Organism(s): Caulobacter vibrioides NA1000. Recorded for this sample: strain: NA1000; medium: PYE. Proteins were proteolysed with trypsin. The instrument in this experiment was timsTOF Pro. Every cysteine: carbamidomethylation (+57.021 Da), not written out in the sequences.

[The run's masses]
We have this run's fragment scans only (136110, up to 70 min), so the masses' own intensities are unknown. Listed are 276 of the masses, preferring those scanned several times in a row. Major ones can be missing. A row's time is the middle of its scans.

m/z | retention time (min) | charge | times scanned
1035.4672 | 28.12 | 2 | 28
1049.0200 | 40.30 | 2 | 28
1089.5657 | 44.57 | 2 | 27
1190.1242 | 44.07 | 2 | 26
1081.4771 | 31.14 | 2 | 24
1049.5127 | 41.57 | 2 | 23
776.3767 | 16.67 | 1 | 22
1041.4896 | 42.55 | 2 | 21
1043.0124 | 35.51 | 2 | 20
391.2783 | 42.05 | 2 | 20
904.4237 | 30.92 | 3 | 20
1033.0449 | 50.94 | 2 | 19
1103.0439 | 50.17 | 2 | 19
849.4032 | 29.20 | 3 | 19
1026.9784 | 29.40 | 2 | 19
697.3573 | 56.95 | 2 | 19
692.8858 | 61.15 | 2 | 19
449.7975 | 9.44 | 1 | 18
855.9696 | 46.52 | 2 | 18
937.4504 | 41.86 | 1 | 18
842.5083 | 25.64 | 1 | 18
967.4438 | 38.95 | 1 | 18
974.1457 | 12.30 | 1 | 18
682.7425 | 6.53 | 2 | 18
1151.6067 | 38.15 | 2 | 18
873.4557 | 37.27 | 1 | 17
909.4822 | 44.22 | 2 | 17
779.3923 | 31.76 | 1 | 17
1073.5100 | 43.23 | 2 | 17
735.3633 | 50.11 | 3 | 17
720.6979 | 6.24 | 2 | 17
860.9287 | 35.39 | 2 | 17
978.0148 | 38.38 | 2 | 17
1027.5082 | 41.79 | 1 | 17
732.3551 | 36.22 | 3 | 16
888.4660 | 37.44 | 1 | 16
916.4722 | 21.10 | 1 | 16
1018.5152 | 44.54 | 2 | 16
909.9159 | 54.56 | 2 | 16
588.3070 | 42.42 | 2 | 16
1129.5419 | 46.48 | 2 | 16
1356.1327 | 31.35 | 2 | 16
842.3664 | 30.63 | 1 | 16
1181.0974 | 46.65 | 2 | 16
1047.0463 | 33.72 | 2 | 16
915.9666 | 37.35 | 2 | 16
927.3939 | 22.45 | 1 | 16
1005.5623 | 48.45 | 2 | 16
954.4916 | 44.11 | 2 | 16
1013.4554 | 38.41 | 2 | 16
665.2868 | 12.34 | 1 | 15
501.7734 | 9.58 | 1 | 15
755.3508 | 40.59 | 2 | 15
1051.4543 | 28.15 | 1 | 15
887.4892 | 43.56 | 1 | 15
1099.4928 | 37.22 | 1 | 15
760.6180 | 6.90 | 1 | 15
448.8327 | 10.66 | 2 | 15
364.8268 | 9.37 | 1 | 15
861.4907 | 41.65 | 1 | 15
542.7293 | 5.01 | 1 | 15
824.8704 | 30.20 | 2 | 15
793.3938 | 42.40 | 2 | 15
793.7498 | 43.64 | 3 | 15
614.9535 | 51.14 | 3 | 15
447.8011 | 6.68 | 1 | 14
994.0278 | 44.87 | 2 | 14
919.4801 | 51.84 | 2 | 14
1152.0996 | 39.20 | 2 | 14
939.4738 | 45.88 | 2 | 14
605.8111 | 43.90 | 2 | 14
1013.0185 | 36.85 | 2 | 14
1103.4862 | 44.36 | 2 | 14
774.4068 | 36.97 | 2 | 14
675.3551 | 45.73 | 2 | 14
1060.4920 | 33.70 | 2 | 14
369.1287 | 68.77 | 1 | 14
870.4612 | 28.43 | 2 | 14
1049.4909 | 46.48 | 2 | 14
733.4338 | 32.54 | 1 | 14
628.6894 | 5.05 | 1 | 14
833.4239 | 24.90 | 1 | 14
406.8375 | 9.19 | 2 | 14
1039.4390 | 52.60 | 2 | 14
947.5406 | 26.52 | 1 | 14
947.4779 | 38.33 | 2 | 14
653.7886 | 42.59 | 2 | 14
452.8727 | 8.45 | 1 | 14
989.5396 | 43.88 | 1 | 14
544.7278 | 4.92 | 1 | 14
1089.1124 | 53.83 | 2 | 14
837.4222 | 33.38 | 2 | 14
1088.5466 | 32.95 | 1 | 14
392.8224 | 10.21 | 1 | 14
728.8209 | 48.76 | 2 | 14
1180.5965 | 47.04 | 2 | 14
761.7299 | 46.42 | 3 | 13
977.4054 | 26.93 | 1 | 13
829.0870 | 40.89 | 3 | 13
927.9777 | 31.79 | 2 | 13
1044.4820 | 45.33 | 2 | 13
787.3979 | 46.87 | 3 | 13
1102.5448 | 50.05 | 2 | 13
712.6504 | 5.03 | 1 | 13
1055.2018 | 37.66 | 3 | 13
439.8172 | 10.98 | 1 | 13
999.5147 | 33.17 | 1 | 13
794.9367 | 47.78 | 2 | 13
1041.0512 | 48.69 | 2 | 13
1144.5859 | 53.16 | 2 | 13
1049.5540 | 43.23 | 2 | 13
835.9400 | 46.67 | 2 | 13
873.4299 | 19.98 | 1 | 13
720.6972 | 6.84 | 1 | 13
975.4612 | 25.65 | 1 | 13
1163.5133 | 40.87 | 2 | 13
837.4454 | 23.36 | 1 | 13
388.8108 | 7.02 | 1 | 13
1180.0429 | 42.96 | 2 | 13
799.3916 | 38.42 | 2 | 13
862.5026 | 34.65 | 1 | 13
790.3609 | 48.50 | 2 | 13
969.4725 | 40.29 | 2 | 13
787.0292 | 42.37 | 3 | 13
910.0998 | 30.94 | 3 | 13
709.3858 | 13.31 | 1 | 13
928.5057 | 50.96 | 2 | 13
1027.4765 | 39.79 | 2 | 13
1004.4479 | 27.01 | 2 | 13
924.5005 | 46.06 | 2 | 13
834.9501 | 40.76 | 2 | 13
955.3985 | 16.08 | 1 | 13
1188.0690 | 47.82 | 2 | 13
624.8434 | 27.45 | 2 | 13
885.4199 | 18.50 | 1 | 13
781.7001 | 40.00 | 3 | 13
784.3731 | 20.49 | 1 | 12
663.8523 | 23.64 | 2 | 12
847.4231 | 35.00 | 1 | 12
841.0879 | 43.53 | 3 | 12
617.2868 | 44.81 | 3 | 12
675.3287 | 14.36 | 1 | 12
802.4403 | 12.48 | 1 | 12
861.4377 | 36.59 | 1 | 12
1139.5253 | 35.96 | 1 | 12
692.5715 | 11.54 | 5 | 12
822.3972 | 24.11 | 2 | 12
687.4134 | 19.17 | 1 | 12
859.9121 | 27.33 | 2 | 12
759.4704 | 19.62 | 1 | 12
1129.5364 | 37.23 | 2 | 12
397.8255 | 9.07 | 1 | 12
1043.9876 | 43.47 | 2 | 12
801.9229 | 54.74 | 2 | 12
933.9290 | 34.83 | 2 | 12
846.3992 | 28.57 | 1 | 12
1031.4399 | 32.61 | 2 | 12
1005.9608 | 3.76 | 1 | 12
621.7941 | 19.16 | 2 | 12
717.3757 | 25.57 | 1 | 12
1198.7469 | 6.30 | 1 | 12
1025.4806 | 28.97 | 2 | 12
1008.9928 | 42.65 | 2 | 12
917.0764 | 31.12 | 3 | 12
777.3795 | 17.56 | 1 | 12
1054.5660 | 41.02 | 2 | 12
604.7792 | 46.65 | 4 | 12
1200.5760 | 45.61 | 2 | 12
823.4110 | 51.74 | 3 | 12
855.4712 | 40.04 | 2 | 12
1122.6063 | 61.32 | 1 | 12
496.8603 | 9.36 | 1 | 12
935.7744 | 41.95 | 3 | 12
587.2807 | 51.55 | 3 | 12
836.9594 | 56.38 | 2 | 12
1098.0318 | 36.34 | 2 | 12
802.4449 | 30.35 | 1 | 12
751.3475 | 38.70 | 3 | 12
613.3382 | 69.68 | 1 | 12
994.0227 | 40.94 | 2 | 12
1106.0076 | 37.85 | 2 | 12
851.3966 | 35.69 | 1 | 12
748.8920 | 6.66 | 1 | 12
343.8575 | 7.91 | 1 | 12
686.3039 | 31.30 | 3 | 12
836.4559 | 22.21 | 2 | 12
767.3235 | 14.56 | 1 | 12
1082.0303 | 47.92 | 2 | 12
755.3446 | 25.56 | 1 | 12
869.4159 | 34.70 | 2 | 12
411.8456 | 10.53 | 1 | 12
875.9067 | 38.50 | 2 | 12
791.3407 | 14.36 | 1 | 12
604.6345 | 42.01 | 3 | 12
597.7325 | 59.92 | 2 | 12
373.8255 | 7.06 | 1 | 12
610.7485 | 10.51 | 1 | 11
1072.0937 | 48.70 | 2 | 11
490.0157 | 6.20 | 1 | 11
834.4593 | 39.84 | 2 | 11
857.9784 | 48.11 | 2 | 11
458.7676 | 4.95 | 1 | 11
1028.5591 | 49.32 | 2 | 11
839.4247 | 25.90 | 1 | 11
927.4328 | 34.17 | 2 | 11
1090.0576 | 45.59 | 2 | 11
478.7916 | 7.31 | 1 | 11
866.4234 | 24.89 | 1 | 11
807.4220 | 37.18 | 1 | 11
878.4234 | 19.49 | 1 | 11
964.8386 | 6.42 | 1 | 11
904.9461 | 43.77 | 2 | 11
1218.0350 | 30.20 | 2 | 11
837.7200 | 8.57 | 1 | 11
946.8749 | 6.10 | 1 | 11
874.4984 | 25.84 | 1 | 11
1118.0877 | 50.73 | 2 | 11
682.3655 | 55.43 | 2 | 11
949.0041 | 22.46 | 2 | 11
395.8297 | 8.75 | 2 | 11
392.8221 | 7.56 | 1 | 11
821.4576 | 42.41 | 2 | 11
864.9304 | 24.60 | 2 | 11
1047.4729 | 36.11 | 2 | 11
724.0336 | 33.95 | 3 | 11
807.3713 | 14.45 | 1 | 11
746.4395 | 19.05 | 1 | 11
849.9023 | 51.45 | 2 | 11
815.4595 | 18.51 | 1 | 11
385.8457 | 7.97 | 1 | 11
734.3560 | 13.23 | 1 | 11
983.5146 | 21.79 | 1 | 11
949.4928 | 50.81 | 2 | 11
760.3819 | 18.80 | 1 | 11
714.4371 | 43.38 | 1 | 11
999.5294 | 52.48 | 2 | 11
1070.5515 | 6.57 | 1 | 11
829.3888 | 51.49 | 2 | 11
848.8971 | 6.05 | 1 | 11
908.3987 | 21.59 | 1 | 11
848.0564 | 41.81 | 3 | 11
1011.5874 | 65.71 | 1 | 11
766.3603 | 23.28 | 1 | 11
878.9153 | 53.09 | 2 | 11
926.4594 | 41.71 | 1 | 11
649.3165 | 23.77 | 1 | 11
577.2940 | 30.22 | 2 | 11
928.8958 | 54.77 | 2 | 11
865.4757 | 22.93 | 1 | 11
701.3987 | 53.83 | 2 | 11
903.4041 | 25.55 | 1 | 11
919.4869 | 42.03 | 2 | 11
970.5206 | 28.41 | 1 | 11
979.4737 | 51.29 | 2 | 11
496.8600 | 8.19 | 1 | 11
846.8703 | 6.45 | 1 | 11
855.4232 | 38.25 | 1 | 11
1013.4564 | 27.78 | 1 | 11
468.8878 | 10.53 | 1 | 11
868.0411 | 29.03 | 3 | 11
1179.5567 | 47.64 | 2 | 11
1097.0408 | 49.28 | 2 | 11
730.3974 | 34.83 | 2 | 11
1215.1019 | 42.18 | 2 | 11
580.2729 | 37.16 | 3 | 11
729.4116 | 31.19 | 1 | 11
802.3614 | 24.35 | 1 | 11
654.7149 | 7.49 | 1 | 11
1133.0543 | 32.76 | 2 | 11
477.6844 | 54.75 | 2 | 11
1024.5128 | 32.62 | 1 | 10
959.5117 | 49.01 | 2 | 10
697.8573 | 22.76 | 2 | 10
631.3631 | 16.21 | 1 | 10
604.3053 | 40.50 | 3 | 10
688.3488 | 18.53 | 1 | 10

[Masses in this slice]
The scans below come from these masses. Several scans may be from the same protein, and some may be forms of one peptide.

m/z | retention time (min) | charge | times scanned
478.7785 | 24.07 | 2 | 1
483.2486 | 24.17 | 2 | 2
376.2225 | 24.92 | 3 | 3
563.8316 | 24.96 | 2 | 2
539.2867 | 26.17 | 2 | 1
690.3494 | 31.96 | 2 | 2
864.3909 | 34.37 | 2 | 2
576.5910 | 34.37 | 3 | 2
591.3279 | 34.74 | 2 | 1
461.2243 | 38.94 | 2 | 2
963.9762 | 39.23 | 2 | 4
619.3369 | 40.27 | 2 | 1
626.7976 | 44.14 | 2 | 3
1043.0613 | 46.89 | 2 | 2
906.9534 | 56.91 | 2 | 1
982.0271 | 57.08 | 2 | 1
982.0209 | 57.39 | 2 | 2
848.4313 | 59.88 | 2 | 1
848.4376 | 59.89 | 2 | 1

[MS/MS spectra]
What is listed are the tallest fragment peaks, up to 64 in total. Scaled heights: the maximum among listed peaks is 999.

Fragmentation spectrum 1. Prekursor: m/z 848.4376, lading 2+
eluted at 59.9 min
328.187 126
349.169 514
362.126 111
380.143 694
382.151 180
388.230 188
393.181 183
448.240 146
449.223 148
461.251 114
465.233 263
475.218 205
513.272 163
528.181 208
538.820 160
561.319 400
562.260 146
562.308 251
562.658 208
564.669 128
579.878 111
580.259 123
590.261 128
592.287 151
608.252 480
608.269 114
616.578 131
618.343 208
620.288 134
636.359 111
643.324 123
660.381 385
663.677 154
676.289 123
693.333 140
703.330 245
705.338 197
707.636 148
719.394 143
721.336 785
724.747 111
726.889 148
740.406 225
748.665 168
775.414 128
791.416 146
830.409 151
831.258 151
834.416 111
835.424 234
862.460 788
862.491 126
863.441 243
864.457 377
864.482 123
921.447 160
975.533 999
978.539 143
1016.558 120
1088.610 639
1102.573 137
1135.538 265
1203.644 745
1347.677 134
Best hit: TDYLDLLSDVLVSDK, probability 0.99
Peaks accounted for:
328.187	internal-DVL
349.169	y3
362.126	b3-H2O
380.143	b3
448.240	y4
475.218	b4-H2O
561.319	y5
580.259	a5
608.252	b5
660.381	y6
703.330	b6-H2O
721.336	b6
740.406	y13 2+
775.414	y7
834.416	b7
862.460	y8
921.447	b8
975.533	y9
1088.610	y10
1135.538	b10
1203.644	y11
1347.677	b12

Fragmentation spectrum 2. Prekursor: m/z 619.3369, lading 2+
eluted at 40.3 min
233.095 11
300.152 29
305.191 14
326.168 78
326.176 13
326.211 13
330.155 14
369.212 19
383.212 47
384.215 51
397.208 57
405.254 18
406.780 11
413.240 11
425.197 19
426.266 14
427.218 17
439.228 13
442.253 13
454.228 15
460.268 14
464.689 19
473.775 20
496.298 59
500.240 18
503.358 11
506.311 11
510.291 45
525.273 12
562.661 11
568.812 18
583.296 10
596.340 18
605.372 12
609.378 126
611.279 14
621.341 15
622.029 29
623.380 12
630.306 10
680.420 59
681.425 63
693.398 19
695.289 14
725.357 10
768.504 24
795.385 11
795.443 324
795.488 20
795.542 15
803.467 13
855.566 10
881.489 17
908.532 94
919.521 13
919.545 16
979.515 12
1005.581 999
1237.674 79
Best hit: TMPLDALIAHR, probability 0.99
Peaks accounted for:
233.095	b2
300.152	internal-LDA
305.191	y5 2+
326.168	internal-PLD
383.212	y3
397.208	internal-PLDA
413.240	internal-LDAL
496.298	y4
510.291	internal-PLDAL
568.812	y10 2+
609.378	y5
611.279	b6-H2O
680.420	y6
795.443	y7
908.532	y8
1005.581	y9
1237.674	precursor

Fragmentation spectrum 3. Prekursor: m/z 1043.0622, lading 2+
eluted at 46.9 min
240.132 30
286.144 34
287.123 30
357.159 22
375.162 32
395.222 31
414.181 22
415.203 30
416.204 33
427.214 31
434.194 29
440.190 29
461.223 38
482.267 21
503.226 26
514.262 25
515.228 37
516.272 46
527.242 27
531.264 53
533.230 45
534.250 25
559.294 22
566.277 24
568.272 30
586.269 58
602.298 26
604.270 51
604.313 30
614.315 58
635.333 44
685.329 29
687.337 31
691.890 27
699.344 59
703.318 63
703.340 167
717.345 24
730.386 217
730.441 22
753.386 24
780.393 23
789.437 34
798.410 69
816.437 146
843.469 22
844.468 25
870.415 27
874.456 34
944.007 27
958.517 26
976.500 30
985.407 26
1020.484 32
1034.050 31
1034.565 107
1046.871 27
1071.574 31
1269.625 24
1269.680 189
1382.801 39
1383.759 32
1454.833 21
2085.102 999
Best hit: VTGAMATALPTIDIPHTTFK, probability 0.90
Peaks accounted for:
240.132	b3-H2O
395.222	y3
427.214	internal-PTID
531.264	b6
685.329	b8-H2O
691.890	y12 2+
703.340	b8
730.386	y6
798.410	b9-H2O
816.437	b9
843.469	y7
958.517	y8
1034.050	precursor-H2O 2+
1071.574	y9
1269.680	y11
2085.102	precursor

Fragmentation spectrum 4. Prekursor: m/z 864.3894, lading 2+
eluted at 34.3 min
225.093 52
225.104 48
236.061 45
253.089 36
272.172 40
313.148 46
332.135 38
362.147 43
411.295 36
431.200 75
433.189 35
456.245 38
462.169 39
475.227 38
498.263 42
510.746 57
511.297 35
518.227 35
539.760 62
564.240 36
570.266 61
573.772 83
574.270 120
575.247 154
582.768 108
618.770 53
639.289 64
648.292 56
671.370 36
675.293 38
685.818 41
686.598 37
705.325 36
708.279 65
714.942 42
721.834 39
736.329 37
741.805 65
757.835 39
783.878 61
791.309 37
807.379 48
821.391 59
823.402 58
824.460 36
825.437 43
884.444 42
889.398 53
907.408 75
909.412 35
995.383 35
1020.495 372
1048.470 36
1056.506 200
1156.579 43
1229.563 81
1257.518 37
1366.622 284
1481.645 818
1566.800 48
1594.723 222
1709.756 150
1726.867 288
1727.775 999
Best hit: DHPYGHTVIGSMADLD, probability 0.99
Peaks accounted for:
225.093	a2
253.089	b2
332.135	b3-H2O
362.147	y3
433.189	y4
510.746	b9 2+
564.240	y5
573.772	b11-H2O 2+
582.768	b11 2+
639.289	b12-H2O 2+
648.292	b12 2+
708.279	y7
889.398	b8-H2O
907.408	b8
1020.495	b9
1366.622	b13
1481.645	b14
1594.723	b15

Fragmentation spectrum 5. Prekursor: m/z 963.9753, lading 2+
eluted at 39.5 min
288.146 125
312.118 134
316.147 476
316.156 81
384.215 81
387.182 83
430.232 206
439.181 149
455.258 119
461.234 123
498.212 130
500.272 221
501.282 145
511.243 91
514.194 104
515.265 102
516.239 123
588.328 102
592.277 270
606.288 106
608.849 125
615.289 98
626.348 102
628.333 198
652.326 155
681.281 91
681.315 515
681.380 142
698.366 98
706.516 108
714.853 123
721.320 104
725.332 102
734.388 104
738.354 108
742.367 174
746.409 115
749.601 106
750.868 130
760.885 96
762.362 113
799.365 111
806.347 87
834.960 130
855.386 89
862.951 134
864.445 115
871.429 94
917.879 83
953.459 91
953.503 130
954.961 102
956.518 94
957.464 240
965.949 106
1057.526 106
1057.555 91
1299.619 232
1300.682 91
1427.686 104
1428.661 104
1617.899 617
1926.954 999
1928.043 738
Best hit: SDLLAQNQ[+0.9840]VYLGDAGAYK, probability 0.75 or SDLLAQN[+0.9840]QVYLGDAGAYK, probability 0.10
Peaks accounted for (first sequence):
316.147	b3
500.272	b5
606.288	y6-H2O
628.333	b6
681.315	y7
742.367	b7
862.951	y16 2+
871.429	b8
953.459	b9-NH3
954.961	precursor-H2O 2+
957.464	y9
1299.619	y12
1427.686	y13
1926.954	precursor

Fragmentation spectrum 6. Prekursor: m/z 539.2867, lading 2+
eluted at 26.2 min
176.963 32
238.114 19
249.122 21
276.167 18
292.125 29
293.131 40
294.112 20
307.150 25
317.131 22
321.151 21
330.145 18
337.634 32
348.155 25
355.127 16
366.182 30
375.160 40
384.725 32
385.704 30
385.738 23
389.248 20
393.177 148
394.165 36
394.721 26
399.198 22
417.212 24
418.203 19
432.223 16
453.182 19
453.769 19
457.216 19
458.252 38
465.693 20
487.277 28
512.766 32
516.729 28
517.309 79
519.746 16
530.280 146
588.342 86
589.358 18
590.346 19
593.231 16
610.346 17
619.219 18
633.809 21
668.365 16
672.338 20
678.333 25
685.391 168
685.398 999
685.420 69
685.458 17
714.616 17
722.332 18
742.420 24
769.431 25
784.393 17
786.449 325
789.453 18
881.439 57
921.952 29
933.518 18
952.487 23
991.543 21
Best hit: SGFTPAQITR, probability 0.99
Peaks accounted for:
249.122	internal-FT
276.167	y2
292.125	b3
375.160	b4-H2O
384.725	y7-H2O 2+
389.248	y3
393.177	b4
417.212	internal-FTPA
458.252	y8-H2O 2+
517.309	y4
530.280	precursor-H2O 2+
588.342	y5
668.365	y6-NH3
685.398	y6
769.431	y7-NH3
784.393	b8-H2O
786.449	y7
933.518	y8

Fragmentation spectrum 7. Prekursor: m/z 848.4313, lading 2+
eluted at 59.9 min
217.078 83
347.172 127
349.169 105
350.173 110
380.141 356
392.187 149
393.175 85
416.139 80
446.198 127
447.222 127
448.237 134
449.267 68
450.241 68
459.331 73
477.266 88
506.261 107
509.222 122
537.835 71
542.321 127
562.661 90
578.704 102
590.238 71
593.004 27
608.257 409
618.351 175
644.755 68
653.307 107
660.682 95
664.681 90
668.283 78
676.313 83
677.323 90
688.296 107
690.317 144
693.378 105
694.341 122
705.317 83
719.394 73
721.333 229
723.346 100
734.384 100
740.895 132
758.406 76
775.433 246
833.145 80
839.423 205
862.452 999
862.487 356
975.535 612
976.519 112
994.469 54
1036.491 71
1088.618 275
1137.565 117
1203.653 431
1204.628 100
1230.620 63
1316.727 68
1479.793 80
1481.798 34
Same precursor as scan 1 and at about the same time. Recurring here: that scan's b6, y3, y4, y7, y8, y9, y10 and y11.
Best hit: TDYLDLLSDVLVSDK, probability 0.99
Peaks accounted for:
217.078	b2
349.169	y3
380.141	b3
448.237	y4
590.238	b5-H2O
608.257	b5
721.333	b6
758.406	y7-NH3
775.433	y7
839.423	precursor-H2O 2+
862.452	y8
975.535	y9
1036.491	b9
1088.618	y10
1203.653	y11
1230.620	b11-H2O
1316.727	y12
1479.793	y13

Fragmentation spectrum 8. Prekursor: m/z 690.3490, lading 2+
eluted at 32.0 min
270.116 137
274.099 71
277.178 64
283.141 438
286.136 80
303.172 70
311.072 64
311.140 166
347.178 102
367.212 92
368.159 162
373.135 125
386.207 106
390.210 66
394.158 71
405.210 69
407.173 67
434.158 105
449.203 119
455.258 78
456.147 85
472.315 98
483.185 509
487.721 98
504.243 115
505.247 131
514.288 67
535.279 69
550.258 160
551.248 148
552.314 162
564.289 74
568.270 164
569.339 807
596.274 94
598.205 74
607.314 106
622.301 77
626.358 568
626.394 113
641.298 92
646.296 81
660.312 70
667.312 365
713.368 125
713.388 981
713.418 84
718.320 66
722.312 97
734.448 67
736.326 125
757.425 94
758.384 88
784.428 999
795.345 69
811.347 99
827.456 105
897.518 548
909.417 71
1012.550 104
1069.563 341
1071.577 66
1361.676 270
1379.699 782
Best hit: YFGDIASGPPVTR, probability 0.99
Peaks accounted for:
283.141	a2
311.140	b2
368.159	b3
455.258	y4-NH3
483.185	b4
535.279	y11 2+
552.314	y5-NH3
569.339	y5
596.274	b5
626.358	y6
667.312	b6
713.388	y7
736.326	b7-H2O
784.428	y8
811.347	b8
897.518	y9
1012.550	y10
1069.563	y11
1379.699	precursor

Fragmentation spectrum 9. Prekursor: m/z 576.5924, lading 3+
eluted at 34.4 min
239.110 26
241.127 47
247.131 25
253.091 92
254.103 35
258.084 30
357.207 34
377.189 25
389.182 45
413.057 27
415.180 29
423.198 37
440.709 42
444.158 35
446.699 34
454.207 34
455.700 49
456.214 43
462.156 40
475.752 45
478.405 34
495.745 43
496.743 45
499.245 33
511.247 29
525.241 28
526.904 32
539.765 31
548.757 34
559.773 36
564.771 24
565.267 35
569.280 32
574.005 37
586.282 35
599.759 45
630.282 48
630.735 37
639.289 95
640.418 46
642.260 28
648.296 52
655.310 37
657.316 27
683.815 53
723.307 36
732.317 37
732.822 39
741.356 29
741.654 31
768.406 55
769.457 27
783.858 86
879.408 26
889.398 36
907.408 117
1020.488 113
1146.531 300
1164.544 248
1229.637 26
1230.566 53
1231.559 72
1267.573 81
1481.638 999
The same neutral mass as scan 4, at another charge and at about the same time. Recurring here: that scan's b2, b8, b9, b12 2+ and b14.
Best hit: DHPYGHTVIGSMADLD, probability 0.90
Peaks accounted for:
247.131	y2
253.091	b2
415.180	y4-H2O
454.207	b8 2+
639.289	b12-H2O 2+
648.296	b12 2+
683.815	b13 2+
732.317	b14-H2O 2+
732.822	b14-H2O 2+ iso1
879.408	a8
889.398	b8-H2O
907.408	b8
1020.488	b9
1146.531	b11-H2O
1164.544	b11
1481.638	b14

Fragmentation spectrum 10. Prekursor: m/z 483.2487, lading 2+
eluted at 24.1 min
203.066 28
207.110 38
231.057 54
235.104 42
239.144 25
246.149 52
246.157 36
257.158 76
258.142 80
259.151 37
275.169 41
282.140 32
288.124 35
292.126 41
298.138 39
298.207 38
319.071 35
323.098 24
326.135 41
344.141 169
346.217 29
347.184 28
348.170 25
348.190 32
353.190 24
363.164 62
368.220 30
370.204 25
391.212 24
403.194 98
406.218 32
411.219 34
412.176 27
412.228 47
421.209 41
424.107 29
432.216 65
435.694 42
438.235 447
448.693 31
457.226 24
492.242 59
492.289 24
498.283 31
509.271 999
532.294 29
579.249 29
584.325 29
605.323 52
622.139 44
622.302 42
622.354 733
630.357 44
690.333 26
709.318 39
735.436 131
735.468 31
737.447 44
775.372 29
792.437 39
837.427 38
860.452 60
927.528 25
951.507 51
Best hit: DDLIAYQK, probability 0.99
Peaks accounted for:
203.066	a2
231.057	b2
257.158	y2-H2O
258.142	y2-NH3
275.169	y2
292.126	internal-YQ
326.135	b3-H2O
344.141	b3
348.190	internal-IAY
363.164	internal-AYQ
368.220	y6 2+
421.209	y3-NH3
438.235	y3
457.226	b4
492.242	y4-NH3
509.271	y4
605.323	y5-NH3
622.354	y5
735.436	y6

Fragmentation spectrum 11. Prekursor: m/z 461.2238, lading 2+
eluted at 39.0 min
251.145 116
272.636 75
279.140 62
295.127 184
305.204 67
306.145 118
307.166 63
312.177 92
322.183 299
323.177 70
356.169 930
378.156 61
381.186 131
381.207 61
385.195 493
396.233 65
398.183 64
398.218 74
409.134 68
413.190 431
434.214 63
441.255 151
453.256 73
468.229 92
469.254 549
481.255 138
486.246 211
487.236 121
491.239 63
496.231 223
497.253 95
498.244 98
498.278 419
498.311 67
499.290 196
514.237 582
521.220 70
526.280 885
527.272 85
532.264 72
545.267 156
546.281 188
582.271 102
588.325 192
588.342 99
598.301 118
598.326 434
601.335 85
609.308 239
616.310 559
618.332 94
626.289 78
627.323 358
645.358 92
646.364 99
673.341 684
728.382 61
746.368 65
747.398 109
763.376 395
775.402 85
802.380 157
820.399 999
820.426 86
Best hit: TGFAHLFE, probability 0.99
Peaks accounted for:
295.127	y2
306.145	b3
356.169	internal-FAH
398.218	internal-HLF
413.190	internal-GFAH
469.254	internal-FAHL
486.246	a5
496.231	b5-H2O
514.237	b5
545.267	y4
598.301	y5-H2O
609.308	b6-H2O
616.310	y5
627.323	b6
763.376	y6
802.380	y7-H2O
820.399	y7

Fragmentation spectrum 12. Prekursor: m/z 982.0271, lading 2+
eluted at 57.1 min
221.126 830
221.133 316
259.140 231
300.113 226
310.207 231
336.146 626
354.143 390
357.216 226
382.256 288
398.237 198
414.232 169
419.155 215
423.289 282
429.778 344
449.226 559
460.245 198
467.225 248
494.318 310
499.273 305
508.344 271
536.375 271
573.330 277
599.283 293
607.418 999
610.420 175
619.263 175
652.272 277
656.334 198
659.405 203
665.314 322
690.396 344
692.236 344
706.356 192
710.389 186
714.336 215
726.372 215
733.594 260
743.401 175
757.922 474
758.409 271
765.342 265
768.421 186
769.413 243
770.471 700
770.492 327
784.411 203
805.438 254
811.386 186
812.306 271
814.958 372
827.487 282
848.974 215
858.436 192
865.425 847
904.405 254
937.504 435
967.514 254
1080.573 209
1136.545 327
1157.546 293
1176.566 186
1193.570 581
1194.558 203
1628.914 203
Best hit: ILPVLAYGPSSPYGVLSTE, probability 0.90
Peaks accounted for:
336.146	y3
423.289	b4
449.226	y4
536.375	b5
607.418	b6
770.471	b7
827.487	b8
865.425	y8
1136.545	y11
1193.570	y12

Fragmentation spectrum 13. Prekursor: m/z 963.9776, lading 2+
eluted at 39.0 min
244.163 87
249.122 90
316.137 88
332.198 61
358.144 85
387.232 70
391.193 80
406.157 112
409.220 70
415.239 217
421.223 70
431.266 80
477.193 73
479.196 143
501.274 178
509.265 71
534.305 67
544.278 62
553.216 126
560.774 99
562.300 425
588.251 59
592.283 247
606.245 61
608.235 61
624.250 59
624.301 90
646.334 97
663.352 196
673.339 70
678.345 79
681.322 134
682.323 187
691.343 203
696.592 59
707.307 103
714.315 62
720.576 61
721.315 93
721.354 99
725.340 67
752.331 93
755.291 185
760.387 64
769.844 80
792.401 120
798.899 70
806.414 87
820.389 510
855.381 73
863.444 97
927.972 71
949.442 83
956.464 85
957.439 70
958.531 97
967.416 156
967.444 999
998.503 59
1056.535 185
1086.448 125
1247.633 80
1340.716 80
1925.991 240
Best hit: SDLLAQNQVYLGDAGAYK isolated at M+1, probability 0.30 or SDLLAQNQ[+0.9840]VYLGDAGAYK, probability 0.15 or SDLLAQ[+0.9840]NQVYLGDAGAYK, probability 0.10 or SDLLAQN[+0.9840]QVYLGDAGAYK, probability 0.05
Peaks accounted for (first sequence):
509.265	y5
624.301	y6
681.322	y7
682.323	y7 iso1
725.340	b7-NH3
1056.535	y10

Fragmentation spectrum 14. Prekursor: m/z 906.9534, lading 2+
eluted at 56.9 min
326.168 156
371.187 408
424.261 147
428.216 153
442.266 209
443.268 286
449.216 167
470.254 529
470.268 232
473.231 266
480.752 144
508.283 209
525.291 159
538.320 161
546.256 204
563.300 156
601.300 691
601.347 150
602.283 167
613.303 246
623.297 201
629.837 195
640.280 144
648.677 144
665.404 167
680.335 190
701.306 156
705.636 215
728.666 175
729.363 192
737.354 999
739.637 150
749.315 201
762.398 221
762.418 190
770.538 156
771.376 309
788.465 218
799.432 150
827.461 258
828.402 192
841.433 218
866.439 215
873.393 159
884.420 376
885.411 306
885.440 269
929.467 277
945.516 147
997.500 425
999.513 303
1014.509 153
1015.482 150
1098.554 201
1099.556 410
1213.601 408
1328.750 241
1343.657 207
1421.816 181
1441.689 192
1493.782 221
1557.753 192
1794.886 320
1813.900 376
Best hit: AAIDVMNTLFGGDFVSR, probability 0.99
Peaks accounted for:
371.187	b4
442.266	a5
470.254	b5
508.283	y4
601.300	b6
680.335	y6
737.354	y7
884.420	y8
929.467	b9
997.500	y9
1098.554	y10
1343.657	y12
1557.753	y14

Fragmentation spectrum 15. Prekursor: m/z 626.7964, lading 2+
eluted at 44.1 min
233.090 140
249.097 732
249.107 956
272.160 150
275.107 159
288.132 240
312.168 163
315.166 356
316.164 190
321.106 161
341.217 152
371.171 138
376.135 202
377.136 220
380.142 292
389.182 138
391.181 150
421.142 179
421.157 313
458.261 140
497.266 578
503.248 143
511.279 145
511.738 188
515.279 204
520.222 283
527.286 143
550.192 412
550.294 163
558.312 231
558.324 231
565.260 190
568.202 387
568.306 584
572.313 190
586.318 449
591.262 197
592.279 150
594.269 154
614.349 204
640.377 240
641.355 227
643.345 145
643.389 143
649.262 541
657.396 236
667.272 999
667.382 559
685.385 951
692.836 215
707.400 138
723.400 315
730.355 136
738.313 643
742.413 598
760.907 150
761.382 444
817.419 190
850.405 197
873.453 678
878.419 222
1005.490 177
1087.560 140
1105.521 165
Best hit: AGVSSLAVGMMTE, probability 0.99
Peaks accounted for:
249.107	y2
272.160	internal-SLA
315.166	b4
341.217	internal-LAVG
380.142	y3
421.157	internal-GMMT
497.266	b6-H2O
515.279	b6
550.192	y5-H2O
558.324	a7
568.202	y5
568.306	b7-H2O
586.318	b7
649.262	y6-H2O
667.272	y6
667.382	b8-H2O
685.385	b8
738.313	y7
742.413	b9
873.453	b10
1105.521	b12

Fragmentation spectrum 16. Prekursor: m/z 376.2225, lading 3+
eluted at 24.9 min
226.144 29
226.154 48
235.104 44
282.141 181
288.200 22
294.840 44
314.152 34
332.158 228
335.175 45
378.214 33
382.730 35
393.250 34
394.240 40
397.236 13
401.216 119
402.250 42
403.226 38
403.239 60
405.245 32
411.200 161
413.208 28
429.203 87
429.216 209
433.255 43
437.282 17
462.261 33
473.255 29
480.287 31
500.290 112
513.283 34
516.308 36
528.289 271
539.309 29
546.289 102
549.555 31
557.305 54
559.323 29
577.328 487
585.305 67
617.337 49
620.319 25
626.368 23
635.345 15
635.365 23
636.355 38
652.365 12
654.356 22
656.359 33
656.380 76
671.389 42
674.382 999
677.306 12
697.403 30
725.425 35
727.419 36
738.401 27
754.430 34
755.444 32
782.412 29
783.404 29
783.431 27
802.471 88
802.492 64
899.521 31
Best hit: VGAPKPPSFVK, probability 0.99
Peaks accounted for:
282.141	internal-PPS
314.152	internal-PSF-H2O
332.158	internal-PSF
393.250	y3
480.287	y4
559.323	y5-H2O
577.328	y5
654.356	internal-PKPPSF
656.380	y6-H2O
674.382	y6
802.492	y7
899.521	y8

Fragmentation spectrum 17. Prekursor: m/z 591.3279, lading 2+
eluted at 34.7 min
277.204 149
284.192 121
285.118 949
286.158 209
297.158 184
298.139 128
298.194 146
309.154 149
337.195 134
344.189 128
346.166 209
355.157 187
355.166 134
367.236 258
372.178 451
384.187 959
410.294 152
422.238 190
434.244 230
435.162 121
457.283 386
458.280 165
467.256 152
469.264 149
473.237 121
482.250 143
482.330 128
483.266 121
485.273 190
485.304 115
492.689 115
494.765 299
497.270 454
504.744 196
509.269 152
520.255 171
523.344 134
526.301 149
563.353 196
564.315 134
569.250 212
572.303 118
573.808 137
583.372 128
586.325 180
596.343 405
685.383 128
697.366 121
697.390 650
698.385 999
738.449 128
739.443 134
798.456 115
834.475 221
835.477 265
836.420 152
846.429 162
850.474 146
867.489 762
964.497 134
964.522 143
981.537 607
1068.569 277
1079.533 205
Best hit: LSNGLTVIVHE, probability 0.99
Peaks accounted for:
285.118	y2
297.158	b3-H2O
298.139	b3-NH3
355.157	b4-NH3
384.187	y3
434.244	y8 2+
467.256	b5-H2O
485.273	b5
497.270	y4
586.325	b6
596.343	y5
685.383	b7
697.390	y6
798.456	b8
867.489	y8
964.522	y9-NH3
981.537	y9
1068.569	y10

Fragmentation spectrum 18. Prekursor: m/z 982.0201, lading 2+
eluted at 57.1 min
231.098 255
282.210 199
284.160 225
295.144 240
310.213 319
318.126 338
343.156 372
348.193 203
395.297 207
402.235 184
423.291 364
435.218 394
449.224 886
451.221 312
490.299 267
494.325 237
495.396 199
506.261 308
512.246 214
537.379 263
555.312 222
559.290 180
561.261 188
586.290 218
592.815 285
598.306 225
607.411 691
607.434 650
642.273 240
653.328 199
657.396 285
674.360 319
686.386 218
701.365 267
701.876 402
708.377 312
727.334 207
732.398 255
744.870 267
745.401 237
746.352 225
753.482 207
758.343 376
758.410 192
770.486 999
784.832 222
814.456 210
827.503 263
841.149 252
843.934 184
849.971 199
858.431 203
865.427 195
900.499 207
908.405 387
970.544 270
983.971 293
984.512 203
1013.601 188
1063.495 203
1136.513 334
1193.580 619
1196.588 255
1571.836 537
Same precursor as scan 12 and at about the same time. Shared peaks include that scan's b4, b6, b7, b8, y4, y8 and y12.
Best hit: ILPVLAYGPSSPYGVLSTE, probability 0.85
Peaks accounted for:
231.098	y2-H2O
310.213	internal-LPV
318.126	y3-H2O
348.193	internal-LAY
423.291	b4
449.224	y4
607.411	b6
770.486	b7
827.503	b8
865.427	y8
1193.580	y12

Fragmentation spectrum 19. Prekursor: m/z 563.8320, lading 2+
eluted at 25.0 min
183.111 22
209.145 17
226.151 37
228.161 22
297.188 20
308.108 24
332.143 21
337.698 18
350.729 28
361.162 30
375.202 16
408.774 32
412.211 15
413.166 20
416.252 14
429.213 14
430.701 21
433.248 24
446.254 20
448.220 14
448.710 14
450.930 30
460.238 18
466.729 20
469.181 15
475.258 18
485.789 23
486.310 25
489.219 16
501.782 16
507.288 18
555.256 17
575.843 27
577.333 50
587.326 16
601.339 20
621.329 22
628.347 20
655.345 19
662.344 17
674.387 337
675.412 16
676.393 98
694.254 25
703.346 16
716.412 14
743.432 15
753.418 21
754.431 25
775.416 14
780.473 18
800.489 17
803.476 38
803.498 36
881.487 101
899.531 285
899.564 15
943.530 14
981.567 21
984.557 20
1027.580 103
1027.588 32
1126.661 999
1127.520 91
Same neutral mass as scan 16, in a different charge state and at about the same time. The peaks in common include scan 16's y5, y6 and y8.
Best hit: VGAPKPPSFVK, probability 0.99
Peaks accounted for:
337.698	y6 2+
429.213	internal-PPSF
485.789	y9 2+
577.333	y5
674.387	y6
716.412	b8-H2O
881.487	b9
899.531	y8
1027.588	y10
1126.661	precursor

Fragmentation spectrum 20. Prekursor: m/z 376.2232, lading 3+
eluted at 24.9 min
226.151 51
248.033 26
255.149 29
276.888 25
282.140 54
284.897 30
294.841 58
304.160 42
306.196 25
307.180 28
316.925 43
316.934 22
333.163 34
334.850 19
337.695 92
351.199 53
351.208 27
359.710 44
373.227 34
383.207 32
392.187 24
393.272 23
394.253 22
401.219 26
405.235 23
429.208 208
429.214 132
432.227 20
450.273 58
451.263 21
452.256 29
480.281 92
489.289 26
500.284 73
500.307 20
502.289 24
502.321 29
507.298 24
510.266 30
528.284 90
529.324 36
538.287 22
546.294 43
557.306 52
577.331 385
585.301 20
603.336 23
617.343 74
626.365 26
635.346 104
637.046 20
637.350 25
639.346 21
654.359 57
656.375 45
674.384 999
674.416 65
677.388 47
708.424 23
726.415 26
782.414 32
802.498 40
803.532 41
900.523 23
The same neutral mass as scan 19, in a different charge state and at about the same time. Recurring here: that scan's y5, y6 and y6 2+.
Best hit: VGAPKPPSFVK, probability 0.98
Peaks accounted for:
307.180	b4-H2O
337.695	y6 2+
429.214	internal-PPSF
450.273	y8 2+
480.281	y4
528.284	internal-PPSFV
577.331	y5
654.359	internal-PKPPSF
656.375	y6-H2O
674.384	y6
802.498	y7

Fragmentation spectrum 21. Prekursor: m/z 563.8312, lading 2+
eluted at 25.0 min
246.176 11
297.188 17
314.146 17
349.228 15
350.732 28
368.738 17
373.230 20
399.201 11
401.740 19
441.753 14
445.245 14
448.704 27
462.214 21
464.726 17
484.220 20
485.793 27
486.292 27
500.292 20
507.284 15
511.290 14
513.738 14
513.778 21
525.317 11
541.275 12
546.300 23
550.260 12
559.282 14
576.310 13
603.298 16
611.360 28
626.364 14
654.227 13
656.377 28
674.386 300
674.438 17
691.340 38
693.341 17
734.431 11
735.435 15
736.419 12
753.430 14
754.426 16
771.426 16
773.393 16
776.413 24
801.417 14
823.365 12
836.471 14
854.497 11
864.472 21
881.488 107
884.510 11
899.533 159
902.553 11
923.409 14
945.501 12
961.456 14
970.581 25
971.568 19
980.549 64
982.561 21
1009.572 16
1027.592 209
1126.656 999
The same precursor as scan 19 and at about the same time. The peaks in common include scan 19's b9, y6, y8, y9 2+ and y10.
Best hit: VGAPKPPSFVK, probability 0.99
Peaks accounted for:
246.176	y2
401.740	y7 2+
441.753	y8-NH3 2+
485.793	y9 2+
486.292	y9 2+ iso1
656.377	y6-H2O
674.386	y6
734.431	b8
864.472	b9-NH3
881.488	b9
899.533	y8
970.581	y9
980.549	b10
1009.572	y10-H2O
1027.592	y10
1126.656	precursor

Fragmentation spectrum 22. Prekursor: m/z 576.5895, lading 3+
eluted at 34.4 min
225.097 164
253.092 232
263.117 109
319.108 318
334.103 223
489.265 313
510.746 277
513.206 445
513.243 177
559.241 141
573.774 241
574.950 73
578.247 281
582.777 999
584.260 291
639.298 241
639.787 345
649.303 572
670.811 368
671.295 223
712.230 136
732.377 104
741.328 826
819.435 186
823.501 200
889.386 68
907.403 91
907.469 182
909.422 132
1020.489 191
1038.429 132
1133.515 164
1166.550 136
The same precursor as scan 9 and at about the same time. Recurring here: scan 9's b2, b8 and b9.
Best hit: DHPYGHTVIGSMADLD, probability 0.80
Peaks accounted for:
225.097	a2
253.092	b2
510.746	b9 2+
513.206	b4
573.774	b11-H2O 2+
582.777	b11 2+
639.298	b12-H2O 2+
741.328	b14 2+
889.386	b8-H2O
907.403	b8
1020.489	b9

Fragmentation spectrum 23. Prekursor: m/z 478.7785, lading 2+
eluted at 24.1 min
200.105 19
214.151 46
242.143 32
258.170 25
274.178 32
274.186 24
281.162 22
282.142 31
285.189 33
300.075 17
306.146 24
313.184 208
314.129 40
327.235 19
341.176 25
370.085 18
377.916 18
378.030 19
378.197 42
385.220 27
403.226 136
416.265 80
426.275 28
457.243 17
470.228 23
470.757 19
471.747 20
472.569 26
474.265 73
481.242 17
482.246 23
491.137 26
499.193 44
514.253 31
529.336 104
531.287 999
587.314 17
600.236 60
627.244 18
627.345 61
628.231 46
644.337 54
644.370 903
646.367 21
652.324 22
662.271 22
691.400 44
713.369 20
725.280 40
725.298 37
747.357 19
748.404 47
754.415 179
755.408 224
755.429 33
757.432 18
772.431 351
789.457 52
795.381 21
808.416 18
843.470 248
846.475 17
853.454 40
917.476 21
Best hit: LAQLGAEVR, probability 0.99
Peaks accounted for:
274.186	y2
285.189	a3
313.184	b3
385.220	y3-H2O
403.226	y3
426.275	b4
457.243	y4-NH3
474.265	y4
514.253	y5-NH3
531.287	y5
627.345	y6-NH3
644.370	y6
754.415	y7-H2O
755.408	y7-NH3
772.431	y7
843.470	y8

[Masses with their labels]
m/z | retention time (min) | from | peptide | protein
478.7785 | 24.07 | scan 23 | LAQLGAEVR | M16 family peptidase (A0A0H3CB39)
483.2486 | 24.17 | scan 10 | DDLIAYQK | M16 family peptidase (A0A0H3CB39)
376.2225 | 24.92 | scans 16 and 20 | VGAPKPPSFVK | M16 family peptidase (A0A0H3CB39)
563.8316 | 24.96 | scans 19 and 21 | VGAPKPPSFVK | M16 family peptidase (A0A0H3CB39)
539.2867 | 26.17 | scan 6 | SGFTPAQITR | vor
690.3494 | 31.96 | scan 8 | YFGDIASGPPVTR | M16 family peptidase (A0A0H3CB39)
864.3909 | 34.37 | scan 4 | DHPYGHTVIGSMADLD | M16 family peptidase (A0A0H3CB39)
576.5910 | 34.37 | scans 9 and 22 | DHPYGHTVIGSMADLD | M16 family peptidase (A0A0H3CB39)
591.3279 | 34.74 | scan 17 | LSNGLTVIVHE | M16 family peptidase (A0A0H3CB39)
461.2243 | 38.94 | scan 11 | TGFAHLFE | M16 family peptidase (A0A0H3CB39)
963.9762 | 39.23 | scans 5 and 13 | SDLLAQNQ[+0.9840]VYLGDAGAYK (site uncertain) | M16 family peptidase (A0A0H3CB39)
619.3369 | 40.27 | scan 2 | TMPLDALIAHR | vor
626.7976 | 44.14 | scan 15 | AGVSSLAVGMMTE | M16 family peptidase (A0A0H3CB39)
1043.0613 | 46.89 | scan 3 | VTGAMATALPTIDIPHTTFK | M16 family peptidase (A0A0H3CB39)
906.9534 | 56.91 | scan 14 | AAIDVMNTLFGGDFVSR | M16 family peptidase (A0A0H3CB39)
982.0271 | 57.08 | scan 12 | ILPVLAYGPSSPYGVLSTE | M16 family peptidase (A0A0H3CB39)
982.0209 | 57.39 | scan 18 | ILPVLAYGPSSPYGVLSTE | M16 family peptidase (A0A0H3CB39)
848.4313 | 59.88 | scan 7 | TDYLDLLSDVLVSDK | M16 family peptidase (A0A0H3CB39)
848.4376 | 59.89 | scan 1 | TDYLDLLSDVLVSDK | M16 family peptidase (A0A0H3CB39)

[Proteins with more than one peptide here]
- Scans 1, 3, 4, 5, 7, 8, 9, 10, 11, 12, 14, 15, 16, 17, 18, 19, 20, 21 and 23: 13 peptides of M16 family peptidase (CCNA_02661, A0A0H3CB39). These scans cover residues 46-76, 101-108, 211-226, 266-278, 317-331, 423-440, 492-502, 543-555, 569-577, 642-660, 669-676 and 756-772 of its 935 residues. Scans 13 and 22 may belong here too.
- Scans 2 and 6: 2 peptides of 2-oxoacid ferredoxin oxidoreductase Vor (vor, A0A0H3CCR2). These scans cover residues 542-551 and 934-944 of its 1146 residues.